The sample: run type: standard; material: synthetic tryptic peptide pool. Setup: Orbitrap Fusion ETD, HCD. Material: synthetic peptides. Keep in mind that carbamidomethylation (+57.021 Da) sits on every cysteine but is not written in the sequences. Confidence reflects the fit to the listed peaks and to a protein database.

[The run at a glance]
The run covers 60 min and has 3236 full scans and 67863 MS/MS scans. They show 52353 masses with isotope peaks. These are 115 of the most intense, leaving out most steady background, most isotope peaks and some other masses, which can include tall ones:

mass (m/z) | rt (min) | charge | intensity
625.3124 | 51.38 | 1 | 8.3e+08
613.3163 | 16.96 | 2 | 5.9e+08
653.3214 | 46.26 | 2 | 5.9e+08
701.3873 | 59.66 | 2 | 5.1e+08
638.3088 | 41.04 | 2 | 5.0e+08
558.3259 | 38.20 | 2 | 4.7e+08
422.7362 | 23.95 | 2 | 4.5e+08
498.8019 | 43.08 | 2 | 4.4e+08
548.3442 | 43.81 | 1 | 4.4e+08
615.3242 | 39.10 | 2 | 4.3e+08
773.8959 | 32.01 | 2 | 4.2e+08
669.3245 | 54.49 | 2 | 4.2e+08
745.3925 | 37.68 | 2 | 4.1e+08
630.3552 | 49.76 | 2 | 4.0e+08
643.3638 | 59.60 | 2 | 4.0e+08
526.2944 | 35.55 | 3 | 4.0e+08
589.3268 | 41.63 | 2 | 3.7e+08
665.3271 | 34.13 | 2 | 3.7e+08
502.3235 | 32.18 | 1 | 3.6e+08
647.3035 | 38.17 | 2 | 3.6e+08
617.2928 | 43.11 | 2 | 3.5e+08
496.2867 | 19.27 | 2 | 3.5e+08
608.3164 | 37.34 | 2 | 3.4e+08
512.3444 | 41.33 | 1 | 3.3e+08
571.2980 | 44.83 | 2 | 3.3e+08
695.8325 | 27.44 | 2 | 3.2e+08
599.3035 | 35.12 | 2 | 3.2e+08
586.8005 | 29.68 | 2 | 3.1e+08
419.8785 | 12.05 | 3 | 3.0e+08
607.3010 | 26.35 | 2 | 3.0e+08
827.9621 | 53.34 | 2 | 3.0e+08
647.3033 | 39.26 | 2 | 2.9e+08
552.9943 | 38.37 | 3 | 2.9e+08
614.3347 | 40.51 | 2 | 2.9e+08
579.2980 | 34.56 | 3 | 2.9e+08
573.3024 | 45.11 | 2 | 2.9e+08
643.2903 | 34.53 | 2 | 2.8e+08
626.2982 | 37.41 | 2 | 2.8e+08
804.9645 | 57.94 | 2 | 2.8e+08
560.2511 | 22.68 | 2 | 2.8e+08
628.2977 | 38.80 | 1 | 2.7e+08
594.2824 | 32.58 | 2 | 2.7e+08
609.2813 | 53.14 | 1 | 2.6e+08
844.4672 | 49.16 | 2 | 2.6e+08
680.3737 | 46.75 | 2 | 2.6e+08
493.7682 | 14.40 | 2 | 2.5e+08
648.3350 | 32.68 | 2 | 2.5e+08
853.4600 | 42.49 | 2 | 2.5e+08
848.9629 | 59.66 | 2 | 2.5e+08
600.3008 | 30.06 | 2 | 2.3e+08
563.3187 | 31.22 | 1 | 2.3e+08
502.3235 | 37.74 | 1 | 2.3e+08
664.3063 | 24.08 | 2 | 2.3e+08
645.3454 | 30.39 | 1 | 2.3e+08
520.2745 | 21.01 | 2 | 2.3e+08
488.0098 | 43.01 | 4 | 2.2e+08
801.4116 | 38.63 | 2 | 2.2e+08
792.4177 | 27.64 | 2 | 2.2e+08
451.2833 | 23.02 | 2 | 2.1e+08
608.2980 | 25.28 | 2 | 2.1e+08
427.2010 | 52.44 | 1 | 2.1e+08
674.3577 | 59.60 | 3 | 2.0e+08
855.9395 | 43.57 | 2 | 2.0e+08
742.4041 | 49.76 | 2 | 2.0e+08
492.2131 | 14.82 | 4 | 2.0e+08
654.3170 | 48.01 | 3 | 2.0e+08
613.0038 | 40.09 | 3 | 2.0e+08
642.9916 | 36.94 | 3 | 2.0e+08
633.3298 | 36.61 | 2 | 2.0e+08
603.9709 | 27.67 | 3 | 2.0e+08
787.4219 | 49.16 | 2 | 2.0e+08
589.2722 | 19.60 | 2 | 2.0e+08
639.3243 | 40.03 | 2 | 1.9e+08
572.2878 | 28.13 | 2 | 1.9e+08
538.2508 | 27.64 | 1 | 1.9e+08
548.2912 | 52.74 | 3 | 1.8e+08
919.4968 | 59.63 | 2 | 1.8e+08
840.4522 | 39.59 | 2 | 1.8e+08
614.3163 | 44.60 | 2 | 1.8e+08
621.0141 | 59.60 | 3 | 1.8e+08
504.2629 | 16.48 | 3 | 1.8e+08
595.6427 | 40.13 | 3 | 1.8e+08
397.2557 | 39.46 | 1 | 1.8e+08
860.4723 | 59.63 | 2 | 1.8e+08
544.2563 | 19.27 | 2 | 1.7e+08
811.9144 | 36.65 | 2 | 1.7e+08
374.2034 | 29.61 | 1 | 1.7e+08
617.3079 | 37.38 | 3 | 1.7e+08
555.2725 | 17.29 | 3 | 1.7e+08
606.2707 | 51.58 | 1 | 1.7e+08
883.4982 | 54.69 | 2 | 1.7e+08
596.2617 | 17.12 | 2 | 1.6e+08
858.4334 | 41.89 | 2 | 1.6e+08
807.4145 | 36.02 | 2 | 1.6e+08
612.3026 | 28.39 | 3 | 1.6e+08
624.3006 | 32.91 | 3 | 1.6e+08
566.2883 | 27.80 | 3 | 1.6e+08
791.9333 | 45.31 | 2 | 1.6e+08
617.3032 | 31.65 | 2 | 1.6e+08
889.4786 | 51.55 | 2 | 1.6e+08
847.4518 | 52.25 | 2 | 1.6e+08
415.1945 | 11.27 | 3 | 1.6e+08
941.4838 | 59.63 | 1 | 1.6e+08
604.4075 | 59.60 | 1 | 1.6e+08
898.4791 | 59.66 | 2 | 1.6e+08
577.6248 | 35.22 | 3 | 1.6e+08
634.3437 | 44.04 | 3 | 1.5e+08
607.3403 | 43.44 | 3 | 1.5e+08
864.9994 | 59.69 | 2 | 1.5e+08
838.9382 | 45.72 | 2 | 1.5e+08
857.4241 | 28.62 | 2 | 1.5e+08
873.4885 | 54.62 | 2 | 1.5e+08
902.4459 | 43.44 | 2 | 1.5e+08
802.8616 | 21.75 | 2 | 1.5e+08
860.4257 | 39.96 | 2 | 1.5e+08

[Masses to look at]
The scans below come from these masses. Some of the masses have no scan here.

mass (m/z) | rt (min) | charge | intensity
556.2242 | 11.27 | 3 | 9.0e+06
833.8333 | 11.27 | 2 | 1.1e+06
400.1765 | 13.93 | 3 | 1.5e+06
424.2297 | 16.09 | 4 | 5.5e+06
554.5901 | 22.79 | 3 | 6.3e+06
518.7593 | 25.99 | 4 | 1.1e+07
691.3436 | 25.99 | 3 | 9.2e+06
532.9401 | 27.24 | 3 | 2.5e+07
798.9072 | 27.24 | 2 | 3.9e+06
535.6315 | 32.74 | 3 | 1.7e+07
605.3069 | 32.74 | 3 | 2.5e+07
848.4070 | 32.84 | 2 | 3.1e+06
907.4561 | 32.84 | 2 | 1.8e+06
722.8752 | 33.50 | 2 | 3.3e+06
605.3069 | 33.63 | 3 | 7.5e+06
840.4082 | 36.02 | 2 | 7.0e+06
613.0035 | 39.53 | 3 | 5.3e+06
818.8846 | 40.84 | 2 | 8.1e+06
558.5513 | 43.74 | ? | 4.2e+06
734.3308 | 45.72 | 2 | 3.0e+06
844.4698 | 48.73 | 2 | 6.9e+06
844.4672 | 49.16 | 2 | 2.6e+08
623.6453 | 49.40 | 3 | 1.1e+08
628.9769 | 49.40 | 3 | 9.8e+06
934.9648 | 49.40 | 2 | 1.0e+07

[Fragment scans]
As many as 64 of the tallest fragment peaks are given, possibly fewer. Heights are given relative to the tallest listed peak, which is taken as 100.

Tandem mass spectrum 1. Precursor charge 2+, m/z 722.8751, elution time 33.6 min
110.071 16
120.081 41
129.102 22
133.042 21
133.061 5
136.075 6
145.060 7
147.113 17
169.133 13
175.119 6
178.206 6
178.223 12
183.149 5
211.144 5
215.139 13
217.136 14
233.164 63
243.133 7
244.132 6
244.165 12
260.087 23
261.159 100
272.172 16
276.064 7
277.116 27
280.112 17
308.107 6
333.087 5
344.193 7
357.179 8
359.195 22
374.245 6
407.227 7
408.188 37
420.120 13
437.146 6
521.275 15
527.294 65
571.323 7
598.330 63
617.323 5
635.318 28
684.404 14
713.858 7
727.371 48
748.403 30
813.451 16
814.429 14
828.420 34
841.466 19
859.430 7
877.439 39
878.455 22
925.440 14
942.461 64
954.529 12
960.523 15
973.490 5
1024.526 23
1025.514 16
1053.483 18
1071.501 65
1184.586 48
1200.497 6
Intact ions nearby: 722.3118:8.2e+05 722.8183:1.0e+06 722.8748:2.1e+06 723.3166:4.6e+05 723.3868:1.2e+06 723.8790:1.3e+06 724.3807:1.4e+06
First choice: LFLENTEAPASPR
Confidence: 99%
Other candidates: -
Peaks accounted for: 175.119: y1; 272.172: y2; 527.294: y5; 598.330: y6; 727.371: y7; 828.420: y8; 942.461: y9; 1071.501: y10; 1184.586: y11; 261.159: b2; 374.245: b3; 617.323: b5; 925.440: y9-NH3; 1053.483: y10-H2O; 233.164: a2; 713.858: precursor-H2O(2+); 215.139: internal-LE-CO; 243.133: internal-LE; 357.179: internal-LEN; 120.081: F immonium

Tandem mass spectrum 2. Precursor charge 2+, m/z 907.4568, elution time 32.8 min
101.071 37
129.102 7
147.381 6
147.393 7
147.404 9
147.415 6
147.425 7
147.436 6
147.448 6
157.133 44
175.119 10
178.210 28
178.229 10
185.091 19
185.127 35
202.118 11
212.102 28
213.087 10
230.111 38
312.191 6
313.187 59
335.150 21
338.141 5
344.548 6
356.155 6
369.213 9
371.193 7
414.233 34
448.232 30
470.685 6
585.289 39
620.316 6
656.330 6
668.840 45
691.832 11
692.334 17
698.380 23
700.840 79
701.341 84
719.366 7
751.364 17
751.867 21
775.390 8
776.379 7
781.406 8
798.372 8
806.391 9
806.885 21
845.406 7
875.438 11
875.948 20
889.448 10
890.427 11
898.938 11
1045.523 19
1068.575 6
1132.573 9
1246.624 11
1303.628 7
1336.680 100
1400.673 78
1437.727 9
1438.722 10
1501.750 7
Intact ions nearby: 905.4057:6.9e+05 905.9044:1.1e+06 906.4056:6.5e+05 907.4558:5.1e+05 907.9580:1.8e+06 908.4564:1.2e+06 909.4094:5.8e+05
First choice: AIQTPGNSSLM[Oxidation]LHLCR
Confidence: 99%
Other candidates: -
Peaks accounted for: 175.119: y1; 335.150: y2; 448.232: y3; 585.289: y4; 698.380: y5; 845.406: y6; 1045.523: y8; 1132.573: y9; 1246.624: y10; 1303.628: y11; 1400.673: y12; 700.840: y12(2+); 1501.750: y13; 751.364: y13(2+); 185.127: b2; 313.187: b3; 414.233: b4; 781.406: y6-CH4SO; 1336.680: y12-CH4SO; 668.840: y12-CH4SO(2+); 691.832: y12-H2O(2+); 692.334: y12-NH3(2+); 1437.727: y13-CH4SO; 719.366: y13-CH4SO(2+); 806.391: y14-H2O(2+); 806.885: y14-NH3(2+); 157.133: a2; 898.938: precursor-NH3(2+); 202.118: internal-QT-CO; 212.102: internal-QT-H2O; 230.111: internal-QT; 356.155: internal-PGNS; 101.071: Q immonium; 701.341: y12(2+)+i; 751.867: y13(2+)+i; 1438.722: y13-CH4SO+i

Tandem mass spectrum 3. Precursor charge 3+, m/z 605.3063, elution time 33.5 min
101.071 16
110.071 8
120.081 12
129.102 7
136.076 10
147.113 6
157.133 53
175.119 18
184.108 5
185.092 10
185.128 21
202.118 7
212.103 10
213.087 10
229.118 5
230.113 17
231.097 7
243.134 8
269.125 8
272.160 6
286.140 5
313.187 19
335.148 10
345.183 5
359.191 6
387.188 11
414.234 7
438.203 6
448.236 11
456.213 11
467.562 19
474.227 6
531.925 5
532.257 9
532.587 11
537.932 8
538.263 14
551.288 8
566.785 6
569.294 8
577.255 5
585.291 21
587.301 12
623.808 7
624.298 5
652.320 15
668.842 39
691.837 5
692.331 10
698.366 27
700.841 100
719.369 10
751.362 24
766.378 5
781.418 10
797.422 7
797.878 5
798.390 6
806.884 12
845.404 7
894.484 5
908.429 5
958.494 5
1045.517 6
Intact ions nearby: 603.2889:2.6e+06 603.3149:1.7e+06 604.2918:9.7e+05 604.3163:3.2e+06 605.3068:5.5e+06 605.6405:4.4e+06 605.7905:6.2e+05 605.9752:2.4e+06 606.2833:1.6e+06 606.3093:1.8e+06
Same neutral mass as scan 2, in a different charge state. The peaks in common include that scan's y2, y3, y4, y5, y6, y8, y12(2+) and y13(2+).
First choice: AIQTPGNSSLM[Oxidation]LHLCR
Confidence: 99%
Other candidates: -
Peaks accounted for: 175.119: y1; 335.148: y2; 448.236: y3; 585.291: y4; 698.366: y5; 845.404: y6; 958.494: y7; 1045.517: y8; 566.785: y9(2+); 623.808: y10(2+); 652.320: y11(2+); 700.841: y12(2+); 751.362: y13(2+); 185.128: b2; 313.187: b3; 414.234: b4; 781.418: y6-CH4SO; 894.484: y7-CH4SO; 668.842: y12-CH4SO(2+); 691.837: y12-H2O(2+); 692.331: y12-NH3(2+); 719.369: y13-CH4SO(2+); 806.884: y14-NH3(2+); 551.288: b6-NH3; 157.133: a2; 202.118: internal-QT-CO; 212.103: internal-QT-H2O; 230.113: internal-QT; 269.125: internal-PGN; 101.071: Q immonium; 110.071: H immonium

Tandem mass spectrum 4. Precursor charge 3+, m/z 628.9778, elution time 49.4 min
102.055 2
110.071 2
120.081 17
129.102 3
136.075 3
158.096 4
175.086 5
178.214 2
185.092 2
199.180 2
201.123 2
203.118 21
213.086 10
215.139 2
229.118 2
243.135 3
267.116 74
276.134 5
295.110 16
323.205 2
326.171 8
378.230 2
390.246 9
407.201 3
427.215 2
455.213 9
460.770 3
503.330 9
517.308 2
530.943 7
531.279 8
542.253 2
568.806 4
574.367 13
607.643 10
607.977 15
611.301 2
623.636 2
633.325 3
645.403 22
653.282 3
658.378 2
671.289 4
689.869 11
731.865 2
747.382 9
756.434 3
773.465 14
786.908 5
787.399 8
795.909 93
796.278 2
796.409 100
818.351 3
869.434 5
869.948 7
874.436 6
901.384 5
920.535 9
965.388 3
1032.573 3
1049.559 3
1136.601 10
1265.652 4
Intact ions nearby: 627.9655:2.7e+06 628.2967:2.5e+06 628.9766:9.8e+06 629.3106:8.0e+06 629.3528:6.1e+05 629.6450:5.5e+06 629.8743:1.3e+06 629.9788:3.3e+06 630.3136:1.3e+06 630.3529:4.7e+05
First choice: M[Oxidation]FPDLESEFQAAISRK
Confidence: 99%
Other candidates: -
Peaks accounted for: 390.246: y3; 503.330: y4; 574.367: y5; 645.403: y6; 323.205: y6(2+); 773.465: y7; 920.535: y8; 460.770: y8(2+); 1136.601: y10; 568.806: y10(2+); 1265.652: y11; 633.325: y11(2+); 689.869: y12(2+); 747.382: y13(2+); 795.909: y14(2+); 530.943: y14(3+); 869.434: y15(2+); 295.110: b2; 965.388: b8; 129.102: y1-H2O; 756.434: y7-NH3; 378.230: y7-H2O(2+); 786.908: y14-H2O(2+); 787.399: y14-NH3(2+); 901.384: b8-CH4SO; 267.116: a2; 607.643: precursor-CH4SO(3+); 185.092: internal-PD-CO; 201.123: internal-IS; 213.086: internal-PD; 215.139: internal-LE-CO; 229.118: internal-DL; 243.135: internal-LE; 276.134: internal-FQ; 326.171: internal-PDL; 455.213: internal-PDLE; 542.253: internal-PDLES; 671.289: internal-PDLESE; 102.055: E immonium; 120.081: F immonium; 531.279: y14(3+)+i; 607.977: precursor-CH4SO(3+)+i; 796.409: y14(2+)+i; 869.948: y15(2+)+i

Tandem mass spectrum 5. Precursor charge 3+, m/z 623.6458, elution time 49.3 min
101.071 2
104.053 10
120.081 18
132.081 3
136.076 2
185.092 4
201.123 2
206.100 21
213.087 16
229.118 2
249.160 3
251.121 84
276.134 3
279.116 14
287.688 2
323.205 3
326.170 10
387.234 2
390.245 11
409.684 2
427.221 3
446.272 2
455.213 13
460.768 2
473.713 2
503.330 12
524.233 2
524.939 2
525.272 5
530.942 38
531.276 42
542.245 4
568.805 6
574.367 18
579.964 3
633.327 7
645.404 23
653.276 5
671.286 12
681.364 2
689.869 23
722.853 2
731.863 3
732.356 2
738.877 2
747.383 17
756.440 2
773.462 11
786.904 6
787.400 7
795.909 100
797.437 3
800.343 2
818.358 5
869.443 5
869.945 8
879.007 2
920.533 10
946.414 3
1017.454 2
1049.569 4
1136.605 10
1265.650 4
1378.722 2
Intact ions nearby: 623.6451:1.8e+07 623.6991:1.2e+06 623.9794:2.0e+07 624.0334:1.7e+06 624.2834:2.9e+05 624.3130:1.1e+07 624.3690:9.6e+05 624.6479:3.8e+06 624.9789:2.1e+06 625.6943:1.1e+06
Against scan 4, the neutral mass is about 16.00 Da lighter. The peaks in common include scan 4's y10(2+), y11, y11(2+), y12(2+), y13(2+), y14(2+), y14(3+) and y15(2+). Moved by the same mass: scan 4's b2 to 279.116.
First choice: MFPDLESEFQAAISRK
Confidence: 99%
Other candidates: -
Peaks accounted for: 390.245: y3; 503.330: y4; 574.367: y5; 287.688: y5(2+); 645.404: y6; 323.205: y6(2+); 773.462: y7; 387.234: y7(2+); 920.533: y8; 460.768: y8(2+); 1049.569: y9; 1136.605: y10; 568.805: y10(2+); 1265.650: y11; 633.327: y11(2+); 1378.722: y12; 689.869: y12(2+); 747.383: y13(2+); 795.909: y14(2+); 530.942: y14(3+); 869.443: y15(2+); 579.964: y15(3+); 279.116: b2; 756.440: y7-NH3; 738.877: y13-NH3(2+); 786.904: y14-H2O(2+); 787.400: y14-NH3(2+); 251.121: a2; 185.092: internal-PD-CO; 201.123: internal-IS; 213.087: internal-PD; 229.118: internal-DL; 276.134: internal-FQ; 326.170: internal-PDL; 455.213: internal-PDLE; 542.245: internal-PDLES; 671.286: internal-PDLESE; 101.071: Q immonium; 104.053: M immonium; 120.081: F immonium; 531.276: y14(3+)+i; 869.945: y15(2+)+i

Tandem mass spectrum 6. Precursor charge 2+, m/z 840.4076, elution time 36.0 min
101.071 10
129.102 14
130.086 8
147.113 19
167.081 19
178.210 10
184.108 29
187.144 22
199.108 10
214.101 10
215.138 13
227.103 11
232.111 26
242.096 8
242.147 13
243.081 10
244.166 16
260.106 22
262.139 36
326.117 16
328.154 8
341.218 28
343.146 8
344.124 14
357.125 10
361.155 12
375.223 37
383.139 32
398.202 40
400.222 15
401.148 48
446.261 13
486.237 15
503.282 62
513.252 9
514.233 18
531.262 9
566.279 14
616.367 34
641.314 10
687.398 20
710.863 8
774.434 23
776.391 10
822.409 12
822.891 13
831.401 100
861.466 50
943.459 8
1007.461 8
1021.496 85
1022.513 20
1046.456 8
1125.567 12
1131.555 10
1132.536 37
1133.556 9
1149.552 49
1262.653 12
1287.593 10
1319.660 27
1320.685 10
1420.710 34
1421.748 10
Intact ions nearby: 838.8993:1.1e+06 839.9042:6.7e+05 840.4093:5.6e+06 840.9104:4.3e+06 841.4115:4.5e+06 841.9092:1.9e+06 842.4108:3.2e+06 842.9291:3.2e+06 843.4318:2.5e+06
First choice: QMTGLQCSSALGALDK
Confidence: 99%
Other candidates: -
Peaks accounted for: 147.113: y1; 262.139: y2; 375.223: y3; 446.261: y4; 503.282: y5; 616.367: y6; 687.398: y7; 774.434: y8; 861.466: y9; 1021.496: y10; 1149.552: y11; 1319.660: y13; 1420.710: y14; 710.863: y14(2+); 260.106: b2; 361.155: b3; 531.262: b5; 129.102: y1-H2O; 130.086: y1-NH3; 1131.555: y11-H2O; 1132.536: y11-NH3; 566.279: y11-H2O(2+); 242.096: b2-H2O; 243.081: b2-NH3; 343.146: b3-H2O; 344.124: b3-NH3; 401.148: b4-NH3; 513.252: b5-H2O; 514.233: b5-NH3; 641.314: b6-H2O; 1287.593: b13-H2O; 101.071: a1; 232.111: a2; 831.401: precursor-H2O(2+); 242.147: internal-LQ; 400.222: internal-TGLQ; 1022.513: y10+i; 1133.556: y11-NH3+i; 1320.685: y13+i

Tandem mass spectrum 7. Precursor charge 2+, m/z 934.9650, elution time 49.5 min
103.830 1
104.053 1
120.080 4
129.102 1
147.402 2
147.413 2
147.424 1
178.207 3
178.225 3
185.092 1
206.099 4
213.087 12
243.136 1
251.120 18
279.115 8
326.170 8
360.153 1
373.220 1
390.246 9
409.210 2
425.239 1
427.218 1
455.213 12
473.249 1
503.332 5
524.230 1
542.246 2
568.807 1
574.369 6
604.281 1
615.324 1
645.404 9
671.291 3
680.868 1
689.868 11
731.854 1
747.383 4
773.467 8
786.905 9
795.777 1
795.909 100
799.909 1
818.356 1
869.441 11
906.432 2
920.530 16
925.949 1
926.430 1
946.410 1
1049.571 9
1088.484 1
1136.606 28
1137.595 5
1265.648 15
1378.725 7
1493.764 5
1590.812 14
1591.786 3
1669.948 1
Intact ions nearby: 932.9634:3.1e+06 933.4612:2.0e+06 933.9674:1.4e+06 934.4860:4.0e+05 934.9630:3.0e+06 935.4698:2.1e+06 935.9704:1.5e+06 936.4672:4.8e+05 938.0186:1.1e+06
The same neutral mass as scan 5, in a different charge state and at about the same time. Shared peaks include scan 5's y10, y10(2+), y11, y12, y12(2+), y13(2+), y14(2+) and y15(2+).
First choice: MFPDLESEFQAAISRK
Confidence: 99%
Other candidates: -
Peaks accounted for: 390.246: y3; 503.332: y4; 574.369: y5; 645.404: y6; 773.467: y7; 920.530: y8; 1049.571: y9; 1136.606: y10; 568.807: y10(2+); 1265.648: y11; 1378.725: y12; 689.868: y12(2+); 1493.764: y13; 747.383: y13(2+); 1590.812: y14; 795.909: y14(2+); 869.441: y15(2+); 279.115: b2; 604.281: b5; 129.102: y1-H2O; 373.220: y3-NH3; 680.868: y12-H2O(2+); 786.905: y14-H2O(2+); 251.120: a2; 925.949: precursor-H2O(2+); 185.092: internal-PD-CO; 213.087: internal-PD; 243.136: internal-LE; 326.170: internal-PDL; 360.153: internal-FPD; 455.213: internal-PDLE; 542.246: internal-PDLES; 671.291: internal-PDLESE; 104.053: M immonium; 120.080: F immonium; 1137.595: y10+i

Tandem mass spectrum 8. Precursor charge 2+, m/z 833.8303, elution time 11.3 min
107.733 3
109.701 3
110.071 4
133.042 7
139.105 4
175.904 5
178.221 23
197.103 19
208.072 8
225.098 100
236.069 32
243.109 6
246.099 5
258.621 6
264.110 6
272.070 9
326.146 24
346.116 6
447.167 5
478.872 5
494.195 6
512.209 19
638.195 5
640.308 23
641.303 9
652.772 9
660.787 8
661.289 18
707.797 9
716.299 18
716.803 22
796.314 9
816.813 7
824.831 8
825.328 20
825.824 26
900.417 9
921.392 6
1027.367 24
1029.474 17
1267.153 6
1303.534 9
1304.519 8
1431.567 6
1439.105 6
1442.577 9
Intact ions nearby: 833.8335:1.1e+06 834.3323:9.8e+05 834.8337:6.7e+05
First choice: SHTGEKPYECNQCG
Confidence: 99%
Other candidates: -
Peaks accounted for: 236.069: y2; 638.195: y5; 1027.367: y8; 1442.577: y12; 225.098: b2; 326.146: b3; 512.209: b5; 640.308: b6; 900.417: b8; 1029.474: b9; 1303.534: b11; 716.299: b12(2+); 796.314: b13(2+); 346.116: y3-H2O; 494.195: b5-H2O; 197.103: a2; 824.831: precursor-H2O(2+); 825.328: precursor-NH3(2+); 243.109: internal-NQ; 110.071: H immonium; 133.042: C(cam) immonium; 641.303: b6+i; 716.803: b12(2+)+i; 825.824: precursor-NH3(2+)+i; 1304.519: b11+i

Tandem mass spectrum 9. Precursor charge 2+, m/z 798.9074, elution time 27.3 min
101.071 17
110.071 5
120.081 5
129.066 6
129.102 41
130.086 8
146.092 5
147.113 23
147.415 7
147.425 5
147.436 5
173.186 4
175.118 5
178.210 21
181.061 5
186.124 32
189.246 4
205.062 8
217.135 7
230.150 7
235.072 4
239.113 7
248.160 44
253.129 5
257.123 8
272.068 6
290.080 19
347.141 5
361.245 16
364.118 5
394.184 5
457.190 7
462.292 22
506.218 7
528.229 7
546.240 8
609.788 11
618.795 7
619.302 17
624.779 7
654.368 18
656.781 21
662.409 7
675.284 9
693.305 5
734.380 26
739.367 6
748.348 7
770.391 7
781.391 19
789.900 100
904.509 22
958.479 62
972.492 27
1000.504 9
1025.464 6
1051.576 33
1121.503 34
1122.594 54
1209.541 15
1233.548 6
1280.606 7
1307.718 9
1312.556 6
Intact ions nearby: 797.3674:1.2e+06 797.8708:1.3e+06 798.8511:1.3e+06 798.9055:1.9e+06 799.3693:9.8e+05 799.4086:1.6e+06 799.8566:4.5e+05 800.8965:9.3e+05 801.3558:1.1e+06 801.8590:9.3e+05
First choice: ECGKAFNQSLTLTK
Confidence: 99%
Other candidates: -
Peaks accounted for: 147.113: y1; 248.160: y2; 361.245: y3; 462.292: y4; 662.409: y6; 904.509: y8; 1051.576: y9; 1307.718: y12; 654.368: y12(2+); 734.380: y13(2+); 290.080: b2; 546.240: b5; 693.305: b6; 618.795: b11(2+); 129.102: y1-H2O; 130.086: y1-NH3; 230.150: y2-H2O; 272.068: b2-H2O; 457.190: b4-H2O; 528.229: b5-H2O; 675.284: b6-H2O; 609.788: b11-H2O(2+); 789.900: precursor-H2O(2+); 186.124: internal-GK; 101.071: Q immonium; 120.081: F immonium

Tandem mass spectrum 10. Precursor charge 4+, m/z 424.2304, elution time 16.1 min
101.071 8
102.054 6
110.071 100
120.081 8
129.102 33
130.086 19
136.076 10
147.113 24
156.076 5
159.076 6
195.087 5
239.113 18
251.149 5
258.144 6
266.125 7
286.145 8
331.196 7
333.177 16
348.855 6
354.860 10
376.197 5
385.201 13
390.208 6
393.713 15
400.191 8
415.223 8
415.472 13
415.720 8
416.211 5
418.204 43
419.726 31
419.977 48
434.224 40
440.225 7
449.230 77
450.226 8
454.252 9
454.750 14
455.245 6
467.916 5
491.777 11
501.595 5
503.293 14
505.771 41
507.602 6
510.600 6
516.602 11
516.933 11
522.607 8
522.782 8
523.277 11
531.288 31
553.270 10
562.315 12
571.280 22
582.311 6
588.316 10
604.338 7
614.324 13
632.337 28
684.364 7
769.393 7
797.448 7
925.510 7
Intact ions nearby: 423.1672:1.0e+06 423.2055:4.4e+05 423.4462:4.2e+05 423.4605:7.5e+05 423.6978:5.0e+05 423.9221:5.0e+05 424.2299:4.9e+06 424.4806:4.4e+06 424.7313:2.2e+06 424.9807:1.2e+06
First choice: SQLQMHKRIHTGEK at M+1
Confidence: 85%
Other candidates: something unlisted - 15%
Peaks accounted for: 147.113: y1; 333.177: y3; 434.224: y4; 571.280: y5; 286.145: y5(2+); 684.364: y6; 454.252: b11(3+); 129.102: y1-H2O; 130.086: y1-NH3; 258.144: y2-H2O; 416.211: y4-H2O; 553.270: y5-H2O; 419.726: precursor-NH3(4+); 101.071: Q immonium; 102.054: E immonium; 110.071: H immonium; 419.977: precursor-NH3(4+)+i

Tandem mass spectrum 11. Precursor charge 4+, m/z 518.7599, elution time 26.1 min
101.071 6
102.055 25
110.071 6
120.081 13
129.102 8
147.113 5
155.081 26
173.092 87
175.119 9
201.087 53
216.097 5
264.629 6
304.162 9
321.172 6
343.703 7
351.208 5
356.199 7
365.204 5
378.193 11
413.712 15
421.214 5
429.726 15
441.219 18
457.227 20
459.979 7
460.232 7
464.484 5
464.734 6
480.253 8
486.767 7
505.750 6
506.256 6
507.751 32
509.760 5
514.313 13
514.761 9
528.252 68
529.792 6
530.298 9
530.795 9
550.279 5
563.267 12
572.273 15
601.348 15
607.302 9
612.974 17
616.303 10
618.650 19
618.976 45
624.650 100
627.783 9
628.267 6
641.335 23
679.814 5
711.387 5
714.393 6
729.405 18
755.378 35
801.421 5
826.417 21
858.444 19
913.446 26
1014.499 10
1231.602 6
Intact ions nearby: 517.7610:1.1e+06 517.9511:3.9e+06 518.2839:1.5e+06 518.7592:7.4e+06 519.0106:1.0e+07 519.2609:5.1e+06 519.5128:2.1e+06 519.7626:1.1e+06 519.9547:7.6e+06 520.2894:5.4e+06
First choice: AEPRLFSQETSANISHER
Confidence: 99%
Other candidates: -
Peaks accounted for: 175.119: y1; 304.162: y2; 441.219: y3; 528.252: y4; 264.629: y4(2+); 641.335: y5; 321.172: y5(2+); 755.378: y6; 378.193: y6(2+); 826.417: y7; 413.712: y7(2+); 913.446: y8; 457.227: y8(2+); 1014.499: y9; 507.751: y9(2+); 572.273: y10(2+); 679.814: y12(2+); 624.650: y16(3+); 201.087: b2; 714.393: b6; 801.421: b7; 563.267: y10-H2O(2+); 627.783: y11-NH3(2+); 173.092: a2; 216.097: internal-SQ; 514.313: internal-PRLF; 601.348: internal-PRLFS; 729.405: internal-PRLFSQ; 101.071: Q immonium; 102.055: E immonium; 110.071: H immonium; 120.081: F immonium

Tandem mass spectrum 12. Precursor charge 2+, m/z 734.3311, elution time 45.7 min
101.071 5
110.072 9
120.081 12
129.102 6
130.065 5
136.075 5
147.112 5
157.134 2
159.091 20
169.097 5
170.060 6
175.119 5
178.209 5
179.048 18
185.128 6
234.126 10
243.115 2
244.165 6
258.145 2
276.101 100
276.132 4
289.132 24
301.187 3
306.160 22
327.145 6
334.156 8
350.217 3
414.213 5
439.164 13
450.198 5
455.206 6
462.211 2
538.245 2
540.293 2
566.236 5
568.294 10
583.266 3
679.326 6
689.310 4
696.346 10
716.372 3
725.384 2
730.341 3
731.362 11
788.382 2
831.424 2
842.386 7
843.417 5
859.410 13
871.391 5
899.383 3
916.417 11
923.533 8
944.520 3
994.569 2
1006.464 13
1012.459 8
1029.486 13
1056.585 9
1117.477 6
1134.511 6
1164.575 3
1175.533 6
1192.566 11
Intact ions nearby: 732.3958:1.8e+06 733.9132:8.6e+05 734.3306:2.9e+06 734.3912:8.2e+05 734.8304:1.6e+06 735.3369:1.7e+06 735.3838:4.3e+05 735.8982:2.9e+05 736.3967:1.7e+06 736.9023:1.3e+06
First choice: WFQSMVHIYPC
Confidence: 99%
Other candidates: -
Peaks accounted for: 179.048: y1; 276.101: y2; 439.164: y3; 689.310: y5; 788.382: y6; 1006.464: y8; 1134.511: y9; 334.156: b2; 462.211: b3; 916.417: b7; 1029.486: b8; 1192.566: b9; 1117.477: y9-NH3; 899.383: b7-NH3; 450.198: b7-NH3(2+); 1012.459: b8-NH3; 1175.533: b9-NH3; 306.160: a2; 1164.575: a9; 276.132: internal-FQ; 350.217: internal-VHI; 414.213: internal-HIY; 455.206: internal-SMVH; 101.071: Q immonium; 110.072: H immonium; 120.081: F immonium; 136.075: Y immonium; 159.091: W immonium

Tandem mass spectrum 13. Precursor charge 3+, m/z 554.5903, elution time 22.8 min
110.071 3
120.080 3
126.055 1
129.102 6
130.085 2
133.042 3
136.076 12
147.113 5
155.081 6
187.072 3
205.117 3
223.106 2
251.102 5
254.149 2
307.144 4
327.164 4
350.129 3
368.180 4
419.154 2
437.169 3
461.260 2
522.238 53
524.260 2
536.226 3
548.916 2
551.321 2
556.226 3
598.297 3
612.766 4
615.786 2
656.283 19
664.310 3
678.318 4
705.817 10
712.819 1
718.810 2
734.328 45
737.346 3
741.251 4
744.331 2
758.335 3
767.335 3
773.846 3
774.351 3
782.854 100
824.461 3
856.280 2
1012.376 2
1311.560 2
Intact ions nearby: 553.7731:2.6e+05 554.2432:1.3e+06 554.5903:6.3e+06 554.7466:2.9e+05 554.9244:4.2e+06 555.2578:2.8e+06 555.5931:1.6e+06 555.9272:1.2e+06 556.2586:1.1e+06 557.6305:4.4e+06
First choice: PPGVSLVRDGCGCCK
Confidence: 99%
Other candidates: -
Peaks accounted for: 147.113: y1; 307.144: y2; 741.251: y6; 856.280: y7; 1012.376: y8; 556.226: y9(2+); 612.766: y10(2+); 1311.560: y11; 656.283: y11(2+); 705.817: y12(2+); 734.328: y13(2+); 782.854: y14(2+); 522.238: y14(3+); 551.321: b6; 461.260: b9(2+); 598.297: b12(2+); 678.318: b13(2+); 758.335: b14(2+); 129.102: y1-H2O; 130.085: y1-NH3; 773.846: y14-H2O(2+); 548.916: precursor-NH3(3+); 155.081: internal-PG; 254.149: internal-PGV; 133.042: C(cam) immonium; 774.351: y14-H2O(2+)+i

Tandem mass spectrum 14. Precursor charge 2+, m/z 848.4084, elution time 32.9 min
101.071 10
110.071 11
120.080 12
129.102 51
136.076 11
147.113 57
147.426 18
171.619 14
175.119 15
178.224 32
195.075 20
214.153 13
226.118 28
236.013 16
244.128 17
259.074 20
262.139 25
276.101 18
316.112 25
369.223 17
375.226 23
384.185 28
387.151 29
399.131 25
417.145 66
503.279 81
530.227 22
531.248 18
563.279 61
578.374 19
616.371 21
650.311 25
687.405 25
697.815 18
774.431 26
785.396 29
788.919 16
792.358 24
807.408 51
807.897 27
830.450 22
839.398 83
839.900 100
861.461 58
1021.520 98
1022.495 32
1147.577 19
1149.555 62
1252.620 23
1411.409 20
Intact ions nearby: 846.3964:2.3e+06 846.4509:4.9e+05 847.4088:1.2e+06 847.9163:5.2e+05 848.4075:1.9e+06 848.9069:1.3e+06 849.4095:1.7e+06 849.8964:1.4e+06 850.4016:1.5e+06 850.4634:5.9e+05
Against scan 6, the neutral mass is about 16.00 Da heavier. Shared peaks include that scan's y2, y3, y5, y6, y7, y8, y9 and y11. Shifted by that mass: scan 6's b2 to 276.101.
First choice: QM[Oxidation]TGLQCSSALGALDK
Confidence: 99%
Other candidates: -
Peaks accounted for: 147.113: y1; 262.139: y2; 375.226: y3; 503.279: y5; 616.371: y6; 687.405: y7; 774.431: y8; 861.461: y9; 1021.520: y10; 1149.555: y11; 276.101: b2; 129.102: y1-H2O; 244.128: y2-H2O; 259.074: b2-NH3; 417.145: b4-NH3; 530.227: b5-NH3; 101.071: a1; 839.398: precursor-H2O(2+); 839.900: precursor-NH3(2+)

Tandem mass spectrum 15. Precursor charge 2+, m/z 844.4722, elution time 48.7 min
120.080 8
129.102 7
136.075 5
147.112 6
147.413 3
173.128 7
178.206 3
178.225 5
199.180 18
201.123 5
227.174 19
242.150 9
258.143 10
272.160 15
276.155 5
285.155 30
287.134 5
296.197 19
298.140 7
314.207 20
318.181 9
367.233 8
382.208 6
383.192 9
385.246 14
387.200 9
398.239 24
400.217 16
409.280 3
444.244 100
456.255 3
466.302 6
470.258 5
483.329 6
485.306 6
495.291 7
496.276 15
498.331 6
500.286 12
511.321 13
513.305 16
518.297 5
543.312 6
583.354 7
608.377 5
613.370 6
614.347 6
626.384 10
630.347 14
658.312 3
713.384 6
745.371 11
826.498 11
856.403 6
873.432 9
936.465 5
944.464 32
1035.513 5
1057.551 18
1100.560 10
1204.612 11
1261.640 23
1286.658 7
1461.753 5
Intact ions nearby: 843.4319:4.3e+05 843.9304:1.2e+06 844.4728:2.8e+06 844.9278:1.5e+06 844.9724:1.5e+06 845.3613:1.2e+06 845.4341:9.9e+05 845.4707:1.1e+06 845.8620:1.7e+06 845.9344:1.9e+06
First choice: LLSLGFLAQDSVPAEK
Confidence: 90%
Other candidates: -
Peaks accounted for: 147.112: y1; 276.155: y2; 444.244: y4; 543.312: y5; 630.347: y6; 745.371: y7; 873.432: y8; 944.464: y9; 1057.551: y10; 1204.612: y11; 1261.640: y12; 1461.753: y14; 227.174: b2; 314.207: b3; 129.102: y1-H2O; 258.143: y2-H2O; 856.403: y8-NH3; 296.197: b3-H2O; 409.280: b4-H2O; 466.302: b5-H2O; 613.370: b6-H2O; 199.180: a2; 173.128: internal-LS-CO; 201.123: internal-LS; 298.140: internal-PAE; 318.181: internal-LGF; 120.080: F immonium
Probable second peptide in the scan: ASPFSVESLLSDSPPR/2 at m/z 844.93, with 456.255: y4; 658.312: y6; 1100.560: y10; 1286.658: y12

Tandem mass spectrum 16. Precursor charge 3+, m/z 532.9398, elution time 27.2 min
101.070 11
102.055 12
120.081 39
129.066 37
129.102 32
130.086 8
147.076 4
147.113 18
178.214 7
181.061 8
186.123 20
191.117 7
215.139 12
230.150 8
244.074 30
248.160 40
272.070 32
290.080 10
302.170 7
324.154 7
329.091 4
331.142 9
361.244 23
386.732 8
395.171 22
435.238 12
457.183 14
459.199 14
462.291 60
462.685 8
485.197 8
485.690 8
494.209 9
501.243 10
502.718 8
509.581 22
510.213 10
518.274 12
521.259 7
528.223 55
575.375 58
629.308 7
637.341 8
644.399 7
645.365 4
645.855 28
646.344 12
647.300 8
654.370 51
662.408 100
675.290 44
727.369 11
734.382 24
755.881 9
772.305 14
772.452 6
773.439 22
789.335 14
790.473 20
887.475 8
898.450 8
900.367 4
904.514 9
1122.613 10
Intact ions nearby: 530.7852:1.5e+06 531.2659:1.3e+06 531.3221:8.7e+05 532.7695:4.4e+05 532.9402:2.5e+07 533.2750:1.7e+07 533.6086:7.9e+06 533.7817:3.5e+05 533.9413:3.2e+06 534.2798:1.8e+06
Same neutral mass as scan 9, in a different charge state and at about the same time. Shared peaks include that scan's y1, y2, y3, y4, y6, y8, y12(2+) and y13(2+).
First choice: ECGKAFNQSLTLTK
Confidence: 99%
Other candidates: -
Peaks accounted for: 147.113: y1; 248.160: y2; 361.244: y3; 462.291: y4; 575.375: y5; 662.408: y6; 790.473: y7; 904.514: y8; 1122.613: y10; 654.370: y12(2+); 734.382: y13(2+); 290.080: b2; 129.102: y1-H2O; 130.086: y1-NH3; 230.150: y2-H2O; 644.399: y6-H2O; 772.452: y7-H2O; 773.439: y7-NH3; 386.732: y7-H2O(2+); 887.475: y8-NH3; 645.855: y12-NH3(2+); 272.070: b2-H2O; 329.091: b3-H2O; 457.183: b4-H2O; 528.223: b5-H2O; 675.290: b6-H2O; 789.335: b7-H2O; 395.171: b7-H2O(2+); 459.199: b8-H2O(2+); 502.718: b9-H2O(2+); 102.055: a1; 186.123: internal-GK; 215.139: internal-LT; 302.170: internal-SLT; 101.070: Q immonium; 120.081: F immonium

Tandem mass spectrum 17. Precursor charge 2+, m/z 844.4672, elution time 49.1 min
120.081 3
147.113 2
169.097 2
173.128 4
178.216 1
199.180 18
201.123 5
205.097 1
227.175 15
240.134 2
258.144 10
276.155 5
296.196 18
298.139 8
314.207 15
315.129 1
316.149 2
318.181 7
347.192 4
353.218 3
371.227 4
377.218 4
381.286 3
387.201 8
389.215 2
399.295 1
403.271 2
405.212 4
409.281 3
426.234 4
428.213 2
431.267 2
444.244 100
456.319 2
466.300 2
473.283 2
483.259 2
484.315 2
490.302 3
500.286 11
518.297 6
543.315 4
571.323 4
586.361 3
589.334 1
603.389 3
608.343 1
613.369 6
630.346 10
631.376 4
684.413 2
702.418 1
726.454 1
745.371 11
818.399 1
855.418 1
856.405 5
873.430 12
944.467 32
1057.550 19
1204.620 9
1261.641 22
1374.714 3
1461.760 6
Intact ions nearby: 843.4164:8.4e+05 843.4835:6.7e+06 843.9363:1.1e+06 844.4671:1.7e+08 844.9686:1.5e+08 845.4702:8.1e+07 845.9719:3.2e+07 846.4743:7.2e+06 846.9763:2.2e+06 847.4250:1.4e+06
The same precursor as scan 15 and at about the same time. The peaks in common include that scan's y6, y7, y8, y9, y10, y11, y12 and y14.
First choice: LLSLGFLAQDSVPAEK
Confidence: 99%
Other candidates: -
Peaks accounted for: 147.113: y1; 276.155: y2; 347.192: y3; 444.244: y4; 543.315: y5; 630.346: y6; 745.371: y7; 873.430: y8; 944.467: y9; 1057.550: y10; 1204.620: y11; 1261.641: y12; 1374.714: y13; 1461.760: y14; 227.175: b2; 314.207: b3; 484.315: b5; 631.376: b6; 258.144: y2-H2O; 426.234: y4-H2O; 855.418: y8-H2O; 856.405: y8-NH3; 428.213: y8-H2O(2+); 296.196: b3-H2O; 409.281: b4-H2O; 466.300: b5-H2O; 613.369: b6-H2O; 726.454: b7-H2O; 199.180: a2; 456.319: a5; 603.389: a6; 169.097: internal-PA; 173.128: internal-LS-CO; 201.123: internal-LS; 205.097: internal-GF; 298.139: internal-PAE; 315.129: internal-AQD; 318.181: internal-LGF; 371.227: internal-LSLG; 389.215: internal-GFLA; 405.212: internal-SLGF; 431.267: internal-LGFL; 120.081: F immonium

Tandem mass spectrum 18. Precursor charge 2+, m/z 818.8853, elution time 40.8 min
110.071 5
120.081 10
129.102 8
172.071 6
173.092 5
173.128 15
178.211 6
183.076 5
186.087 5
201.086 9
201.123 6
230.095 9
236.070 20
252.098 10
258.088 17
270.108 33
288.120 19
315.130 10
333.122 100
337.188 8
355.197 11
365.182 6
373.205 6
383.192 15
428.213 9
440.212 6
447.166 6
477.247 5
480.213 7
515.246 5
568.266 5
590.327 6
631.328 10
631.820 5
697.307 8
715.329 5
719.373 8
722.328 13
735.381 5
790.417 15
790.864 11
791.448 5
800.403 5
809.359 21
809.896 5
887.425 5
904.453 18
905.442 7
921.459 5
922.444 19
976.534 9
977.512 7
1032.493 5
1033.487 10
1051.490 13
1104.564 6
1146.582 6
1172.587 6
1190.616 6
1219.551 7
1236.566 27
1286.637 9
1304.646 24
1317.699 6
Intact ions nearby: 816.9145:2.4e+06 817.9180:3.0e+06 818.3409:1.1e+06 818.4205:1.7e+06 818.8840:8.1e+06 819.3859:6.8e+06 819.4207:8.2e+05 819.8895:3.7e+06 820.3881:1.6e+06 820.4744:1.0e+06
First choice: EASIGQELSKFNPCG
Confidence: 99%
Other candidates: -
Peaks accounted for: 236.070: y2; 333.122: y3; 447.166: y4; 722.328: y6; 809.359: y7; 922.444: y8; 1051.490: y9; 1236.566: y11; 201.086: b2; 288.120: b3; 715.329: b7; 1304.646: b12; 1219.551: y11-NH3; 183.076: b2-H2O; 270.108: b3-H2O; 383.192: b4-H2O; 440.212: b5-H2O; 568.266: b6-H2O; 1172.587: b11-H2O; 1286.637: b12-H2O; 173.092: a2; 173.128: internal-SI-CO; 186.087: internal-GQ; 201.123: internal-SI; 230.095: internal-PC-CO; 258.088: internal-PC; 315.130: internal-GQE; 428.213: internal-IGQE; 477.247: internal-SKFN; 120.081: F immonium

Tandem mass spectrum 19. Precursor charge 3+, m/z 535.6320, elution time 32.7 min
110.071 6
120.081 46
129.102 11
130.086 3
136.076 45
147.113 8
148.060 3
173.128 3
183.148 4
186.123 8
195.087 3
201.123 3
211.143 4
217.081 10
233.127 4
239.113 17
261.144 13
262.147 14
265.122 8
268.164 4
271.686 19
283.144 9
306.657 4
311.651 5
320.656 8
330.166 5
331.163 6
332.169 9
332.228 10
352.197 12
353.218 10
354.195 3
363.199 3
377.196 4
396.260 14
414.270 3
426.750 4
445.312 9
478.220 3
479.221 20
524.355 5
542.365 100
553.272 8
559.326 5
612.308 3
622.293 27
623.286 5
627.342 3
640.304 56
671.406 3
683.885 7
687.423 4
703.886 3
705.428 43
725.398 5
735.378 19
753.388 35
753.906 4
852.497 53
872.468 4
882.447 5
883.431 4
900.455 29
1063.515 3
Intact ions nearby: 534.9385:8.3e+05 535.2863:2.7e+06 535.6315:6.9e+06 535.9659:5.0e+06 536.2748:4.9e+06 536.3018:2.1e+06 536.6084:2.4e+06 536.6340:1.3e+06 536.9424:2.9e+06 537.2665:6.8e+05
First choice: THISNSLFYPLGKK
Confidence: 99%
Other candidates: -
Peaks accounted for: 147.113: y1; 332.228: y3; 445.312: y4; 542.365: y5; 271.686: y5(2+); 705.428: y6; 353.218: y6(2+); 852.497: y7; 426.750: y7(2+); 627.342: y11(2+); 683.885: y12(2+); 239.113: b2; 352.197: b3; 553.272: b5; 640.304: b6; 320.656: b6(2+); 753.388: b7; 377.196: b7(2+); 900.455: b8; 1063.515: b9; 129.102: y1-H2O; 130.086: y1-NH3; 622.293: b6-H2O; 311.651: b6-H2O(2+); 735.378: b7-H2O; 882.447: b8-H2O; 883.431: b8-NH3; 612.308: a6; 725.398: a7; 872.468: a8; 173.128: internal-IS-CO; 183.148: internal-PL-CO; 186.123: internal-GK; 201.123: internal-IS; 211.143: internal-PL; 268.164: internal-PLG; 396.260: internal-PLGK; 110.071: H immonium; 120.081: F immonium; 136.076: Y immonium; 623.286: b6-H2O+i

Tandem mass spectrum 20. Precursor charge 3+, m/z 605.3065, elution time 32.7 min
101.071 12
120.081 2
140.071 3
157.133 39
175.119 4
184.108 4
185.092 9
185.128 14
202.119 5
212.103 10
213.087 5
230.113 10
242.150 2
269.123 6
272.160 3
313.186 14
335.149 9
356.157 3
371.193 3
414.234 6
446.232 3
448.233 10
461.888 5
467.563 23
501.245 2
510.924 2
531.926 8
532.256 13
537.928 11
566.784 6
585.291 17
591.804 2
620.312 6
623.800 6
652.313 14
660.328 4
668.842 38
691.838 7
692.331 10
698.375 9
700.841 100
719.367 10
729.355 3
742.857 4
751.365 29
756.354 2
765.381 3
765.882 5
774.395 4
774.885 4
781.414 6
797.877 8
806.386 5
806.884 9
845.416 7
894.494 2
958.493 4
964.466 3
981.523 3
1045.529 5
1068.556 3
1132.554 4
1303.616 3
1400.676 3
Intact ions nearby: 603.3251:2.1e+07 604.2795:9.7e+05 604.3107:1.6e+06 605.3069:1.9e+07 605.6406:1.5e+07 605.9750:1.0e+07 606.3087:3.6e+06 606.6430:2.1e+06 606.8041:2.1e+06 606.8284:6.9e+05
Same precursor as scan 3. The peaks in common include scan 3's y6, y7, y8, y9(2+), y10(2+), y11(2+), y12(2+) and y13(2+).
First choice: AIQTPGNSSLM[Oxidation]LHLCR
Confidence: 99%
Other candidates: -
Peaks accounted for: 175.119: y1; 335.149: y2; 448.233: y3; 585.291: y4; 698.375: y5; 845.416: y6; 958.493: y7; 1045.529: y8; 1132.554: y9; 566.784: y9(2+); 623.800: y10(2+); 1303.616: y11; 652.313: y11(2+); 1400.676: y12; 700.841: y12(2+); 751.365: y13(2+); 501.245: y13(3+); 185.128: b2; 313.186: b3; 414.234: b4; 781.414: y6-CH4SO; 894.494: y7-CH4SO; 981.523: y8-CH4SO; 1068.556: y9-CH4SO; 591.804: y10-CH4SO(2+); 620.312: y11-CH4SO(2+); 668.842: y12-CH4SO(2+); 691.838: y12-H2O(2+); 692.331: y12-NH3(2+); 719.367: y13-CH4SO(2+); 742.857: y13-NH3(2+); 806.386: y14-H2O(2+); 806.884: y14-NH3(2+); 157.133: a2; 202.119: internal-QT-CO; 212.103: internal-QT-H2O; 230.113: internal-QT; 242.150: internal-IQ; 269.123: internal-PGN; 356.157: internal-PGNS; 101.071: Q immonium

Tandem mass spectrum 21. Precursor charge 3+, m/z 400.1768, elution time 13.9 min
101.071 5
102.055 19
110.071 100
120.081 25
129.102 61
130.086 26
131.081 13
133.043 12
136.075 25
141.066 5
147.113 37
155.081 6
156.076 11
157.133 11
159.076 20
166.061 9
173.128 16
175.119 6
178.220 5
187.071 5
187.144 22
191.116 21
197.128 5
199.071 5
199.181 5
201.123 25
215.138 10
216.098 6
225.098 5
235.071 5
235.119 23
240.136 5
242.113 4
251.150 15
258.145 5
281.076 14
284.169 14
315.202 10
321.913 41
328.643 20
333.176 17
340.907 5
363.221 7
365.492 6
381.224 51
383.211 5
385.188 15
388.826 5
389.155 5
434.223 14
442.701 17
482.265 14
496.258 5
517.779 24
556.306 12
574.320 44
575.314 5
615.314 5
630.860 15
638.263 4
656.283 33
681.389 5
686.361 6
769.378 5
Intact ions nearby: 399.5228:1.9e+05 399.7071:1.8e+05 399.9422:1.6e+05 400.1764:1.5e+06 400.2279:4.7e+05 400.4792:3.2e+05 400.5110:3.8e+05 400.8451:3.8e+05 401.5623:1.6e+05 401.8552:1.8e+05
First choice: NEADLCDPHK
Confidence: 99%
Other candidates: -
Peaks accounted for: 147.113: y1; 284.169: y2; 381.224: y3; 191.116: y3(2+); 496.258: y4; 656.283: y5; 328.643: y5(2+); 769.378: y6; 385.188: y6(2+); 442.701: y7(2+); 129.102: y1-H2O; 130.086: y1-NH3; 638.263: y5-H2O; 216.098: a2; 389.155: internal-DLC; 102.055: E immonium; 110.071: H immonium; 133.043: C(cam) immonium

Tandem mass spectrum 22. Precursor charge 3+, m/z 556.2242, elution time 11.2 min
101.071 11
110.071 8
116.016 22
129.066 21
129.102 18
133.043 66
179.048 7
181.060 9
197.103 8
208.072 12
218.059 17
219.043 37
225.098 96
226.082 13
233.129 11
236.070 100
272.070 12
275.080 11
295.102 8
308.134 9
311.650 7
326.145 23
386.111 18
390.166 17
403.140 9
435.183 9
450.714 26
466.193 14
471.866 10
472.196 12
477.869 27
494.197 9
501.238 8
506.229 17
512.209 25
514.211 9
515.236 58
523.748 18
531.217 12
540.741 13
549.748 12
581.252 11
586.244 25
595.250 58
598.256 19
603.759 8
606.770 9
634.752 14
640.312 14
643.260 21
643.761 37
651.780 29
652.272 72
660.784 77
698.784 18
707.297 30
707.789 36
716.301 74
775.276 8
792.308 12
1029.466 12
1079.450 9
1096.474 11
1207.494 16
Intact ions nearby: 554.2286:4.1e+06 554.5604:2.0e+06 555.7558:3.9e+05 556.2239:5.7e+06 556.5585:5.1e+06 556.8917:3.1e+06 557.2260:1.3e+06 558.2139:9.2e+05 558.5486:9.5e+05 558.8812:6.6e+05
Same neutral mass as scan 8, in a different charge state and at about the same time. Recurring here: scan 8's b2, b3, b5, b9, b12(2+) and y2.
First choice: SHTGEKPYECNQCG
Confidence: 99%
Other candidates: -
Peaks accounted for: 236.070: y2; 225.098: b2; 326.145: b3; 512.209: b5; 450.714: b8(2+); 1029.466: b9; 515.236: b9(2+); 595.250: b10(2+); 652.272: b11(2+); 716.301: b12(2+); 218.059: y2-H2O; 308.134: b3-H2O; 494.197: b5-H2O; 311.650: b6-H2O(2+); 506.229: b9-H2O(2+); 586.244: b10-H2O(2+); 643.260: b11-H2O(2+); 643.761: b11-NH3(2+); 707.297: b12-H2O(2+); 707.789: b12-NH3(2+); 197.103: a2; 275.080: internal-CN; 390.166: internal-PYE; 403.140: internal-CNQ; 792.308: internal-PYECNQ; 101.071: Q immonium; 110.071: H immonium; 133.043: C(cam) immonium

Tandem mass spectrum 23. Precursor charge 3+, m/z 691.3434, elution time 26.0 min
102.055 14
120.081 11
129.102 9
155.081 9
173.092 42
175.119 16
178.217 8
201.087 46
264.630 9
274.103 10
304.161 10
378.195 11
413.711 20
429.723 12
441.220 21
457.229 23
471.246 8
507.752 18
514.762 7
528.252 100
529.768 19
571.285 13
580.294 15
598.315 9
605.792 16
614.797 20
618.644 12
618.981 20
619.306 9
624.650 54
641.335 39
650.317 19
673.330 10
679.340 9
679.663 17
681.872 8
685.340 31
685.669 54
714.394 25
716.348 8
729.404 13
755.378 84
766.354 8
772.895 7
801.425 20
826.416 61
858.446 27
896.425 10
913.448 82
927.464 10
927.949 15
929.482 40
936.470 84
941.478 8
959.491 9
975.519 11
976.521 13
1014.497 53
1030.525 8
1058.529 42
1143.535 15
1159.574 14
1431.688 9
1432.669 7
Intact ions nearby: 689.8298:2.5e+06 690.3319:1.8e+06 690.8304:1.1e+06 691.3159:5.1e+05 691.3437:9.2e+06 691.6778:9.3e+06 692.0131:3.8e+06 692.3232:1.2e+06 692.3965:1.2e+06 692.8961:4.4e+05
The same neutral mass as scan 11, at another charge and at about the same time. Shared peaks include that scan's y6(2+), y7, y7(2+), y8, y8(2+), y9, y9(2+) and y16(3+).
First choice: AEPRLFSQETSANISHER
Confidence: 99%
Other candidates: -
Peaks accounted for: 175.119: y1; 304.161: y2; 441.220: y3; 528.252: y4; 264.630: y4(2+); 641.335: y5; 755.378: y6; 378.195: y6(2+); 826.416: y7; 413.711: y7(2+); 913.448: y8; 457.229: y8(2+); 1014.497: y9; 507.752: y9(2+); 1143.535: y10; 936.470: y16(2+); 624.650: y16(3+); 201.087: b2; 714.394: b6; 801.425: b7; 929.482: b8; 1058.529: b9; 529.768: b9(2+); 1159.574: b10; 580.294: b10(2+); 1431.688: b13; 716.348: b13(2+); 772.895: b14(2+); 896.425: y8-NH3; 927.464: y16-H2O(2+); 571.285: b10-H2O(2+); 614.797: b11-H2O(2+); 650.317: b12-H2O(2+); 173.092: a2; 1030.525: a9; 685.340: precursor-H2O(3+); 685.669: precursor-NH3(3+); 729.404: internal-PRLFSQ; 102.055: E immonium; 120.081: F immonium; 1432.669: b13+i

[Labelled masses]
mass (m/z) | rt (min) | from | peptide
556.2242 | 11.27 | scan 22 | SHTGEKPYECNQCG
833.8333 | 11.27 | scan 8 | SHTGEKPYECNQCG
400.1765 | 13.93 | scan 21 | NEADLCDPHK
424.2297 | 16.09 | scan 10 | SQLQMHKRIHTGEK at M+1
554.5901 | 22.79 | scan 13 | PPGVSLVRDGCGCCK
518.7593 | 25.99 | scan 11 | AEPRLFSQETSANISHER
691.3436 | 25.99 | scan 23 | AEPRLFSQETSANISHER
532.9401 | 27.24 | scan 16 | ECGKAFNQSLTLTK
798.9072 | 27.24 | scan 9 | ECGKAFNQSLTLTK
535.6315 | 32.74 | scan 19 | THISNSLFYPLGKK
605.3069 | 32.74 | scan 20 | AIQTPGNSSLM[Oxidation]LHLCR
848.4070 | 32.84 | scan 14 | QM[Oxidation]TGLQCSSALGALDK
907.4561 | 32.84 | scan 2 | AIQTPGNSSLM[Oxidation]LHLCR
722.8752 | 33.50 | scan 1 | LFLENTEAPASPR
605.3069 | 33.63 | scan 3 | AIQTPGNSSLM[Oxidation]LHLCR
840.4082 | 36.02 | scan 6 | QMTGLQCSSALGALDK
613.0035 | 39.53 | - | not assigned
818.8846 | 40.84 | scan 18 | EASIGQELSKFNPCG
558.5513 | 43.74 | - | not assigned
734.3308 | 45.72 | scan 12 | WFQSMVHIYPC
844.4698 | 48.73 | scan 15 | LLSLGFLAQDSVPAEK
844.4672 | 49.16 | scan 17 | LLSLGFLAQDSVPAEK
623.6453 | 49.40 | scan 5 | MFPDLESEFQAAISRK
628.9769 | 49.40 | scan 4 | M[Oxidation]FPDLESEFQAAISRK
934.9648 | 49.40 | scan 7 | MFPDLESEFQAAISRK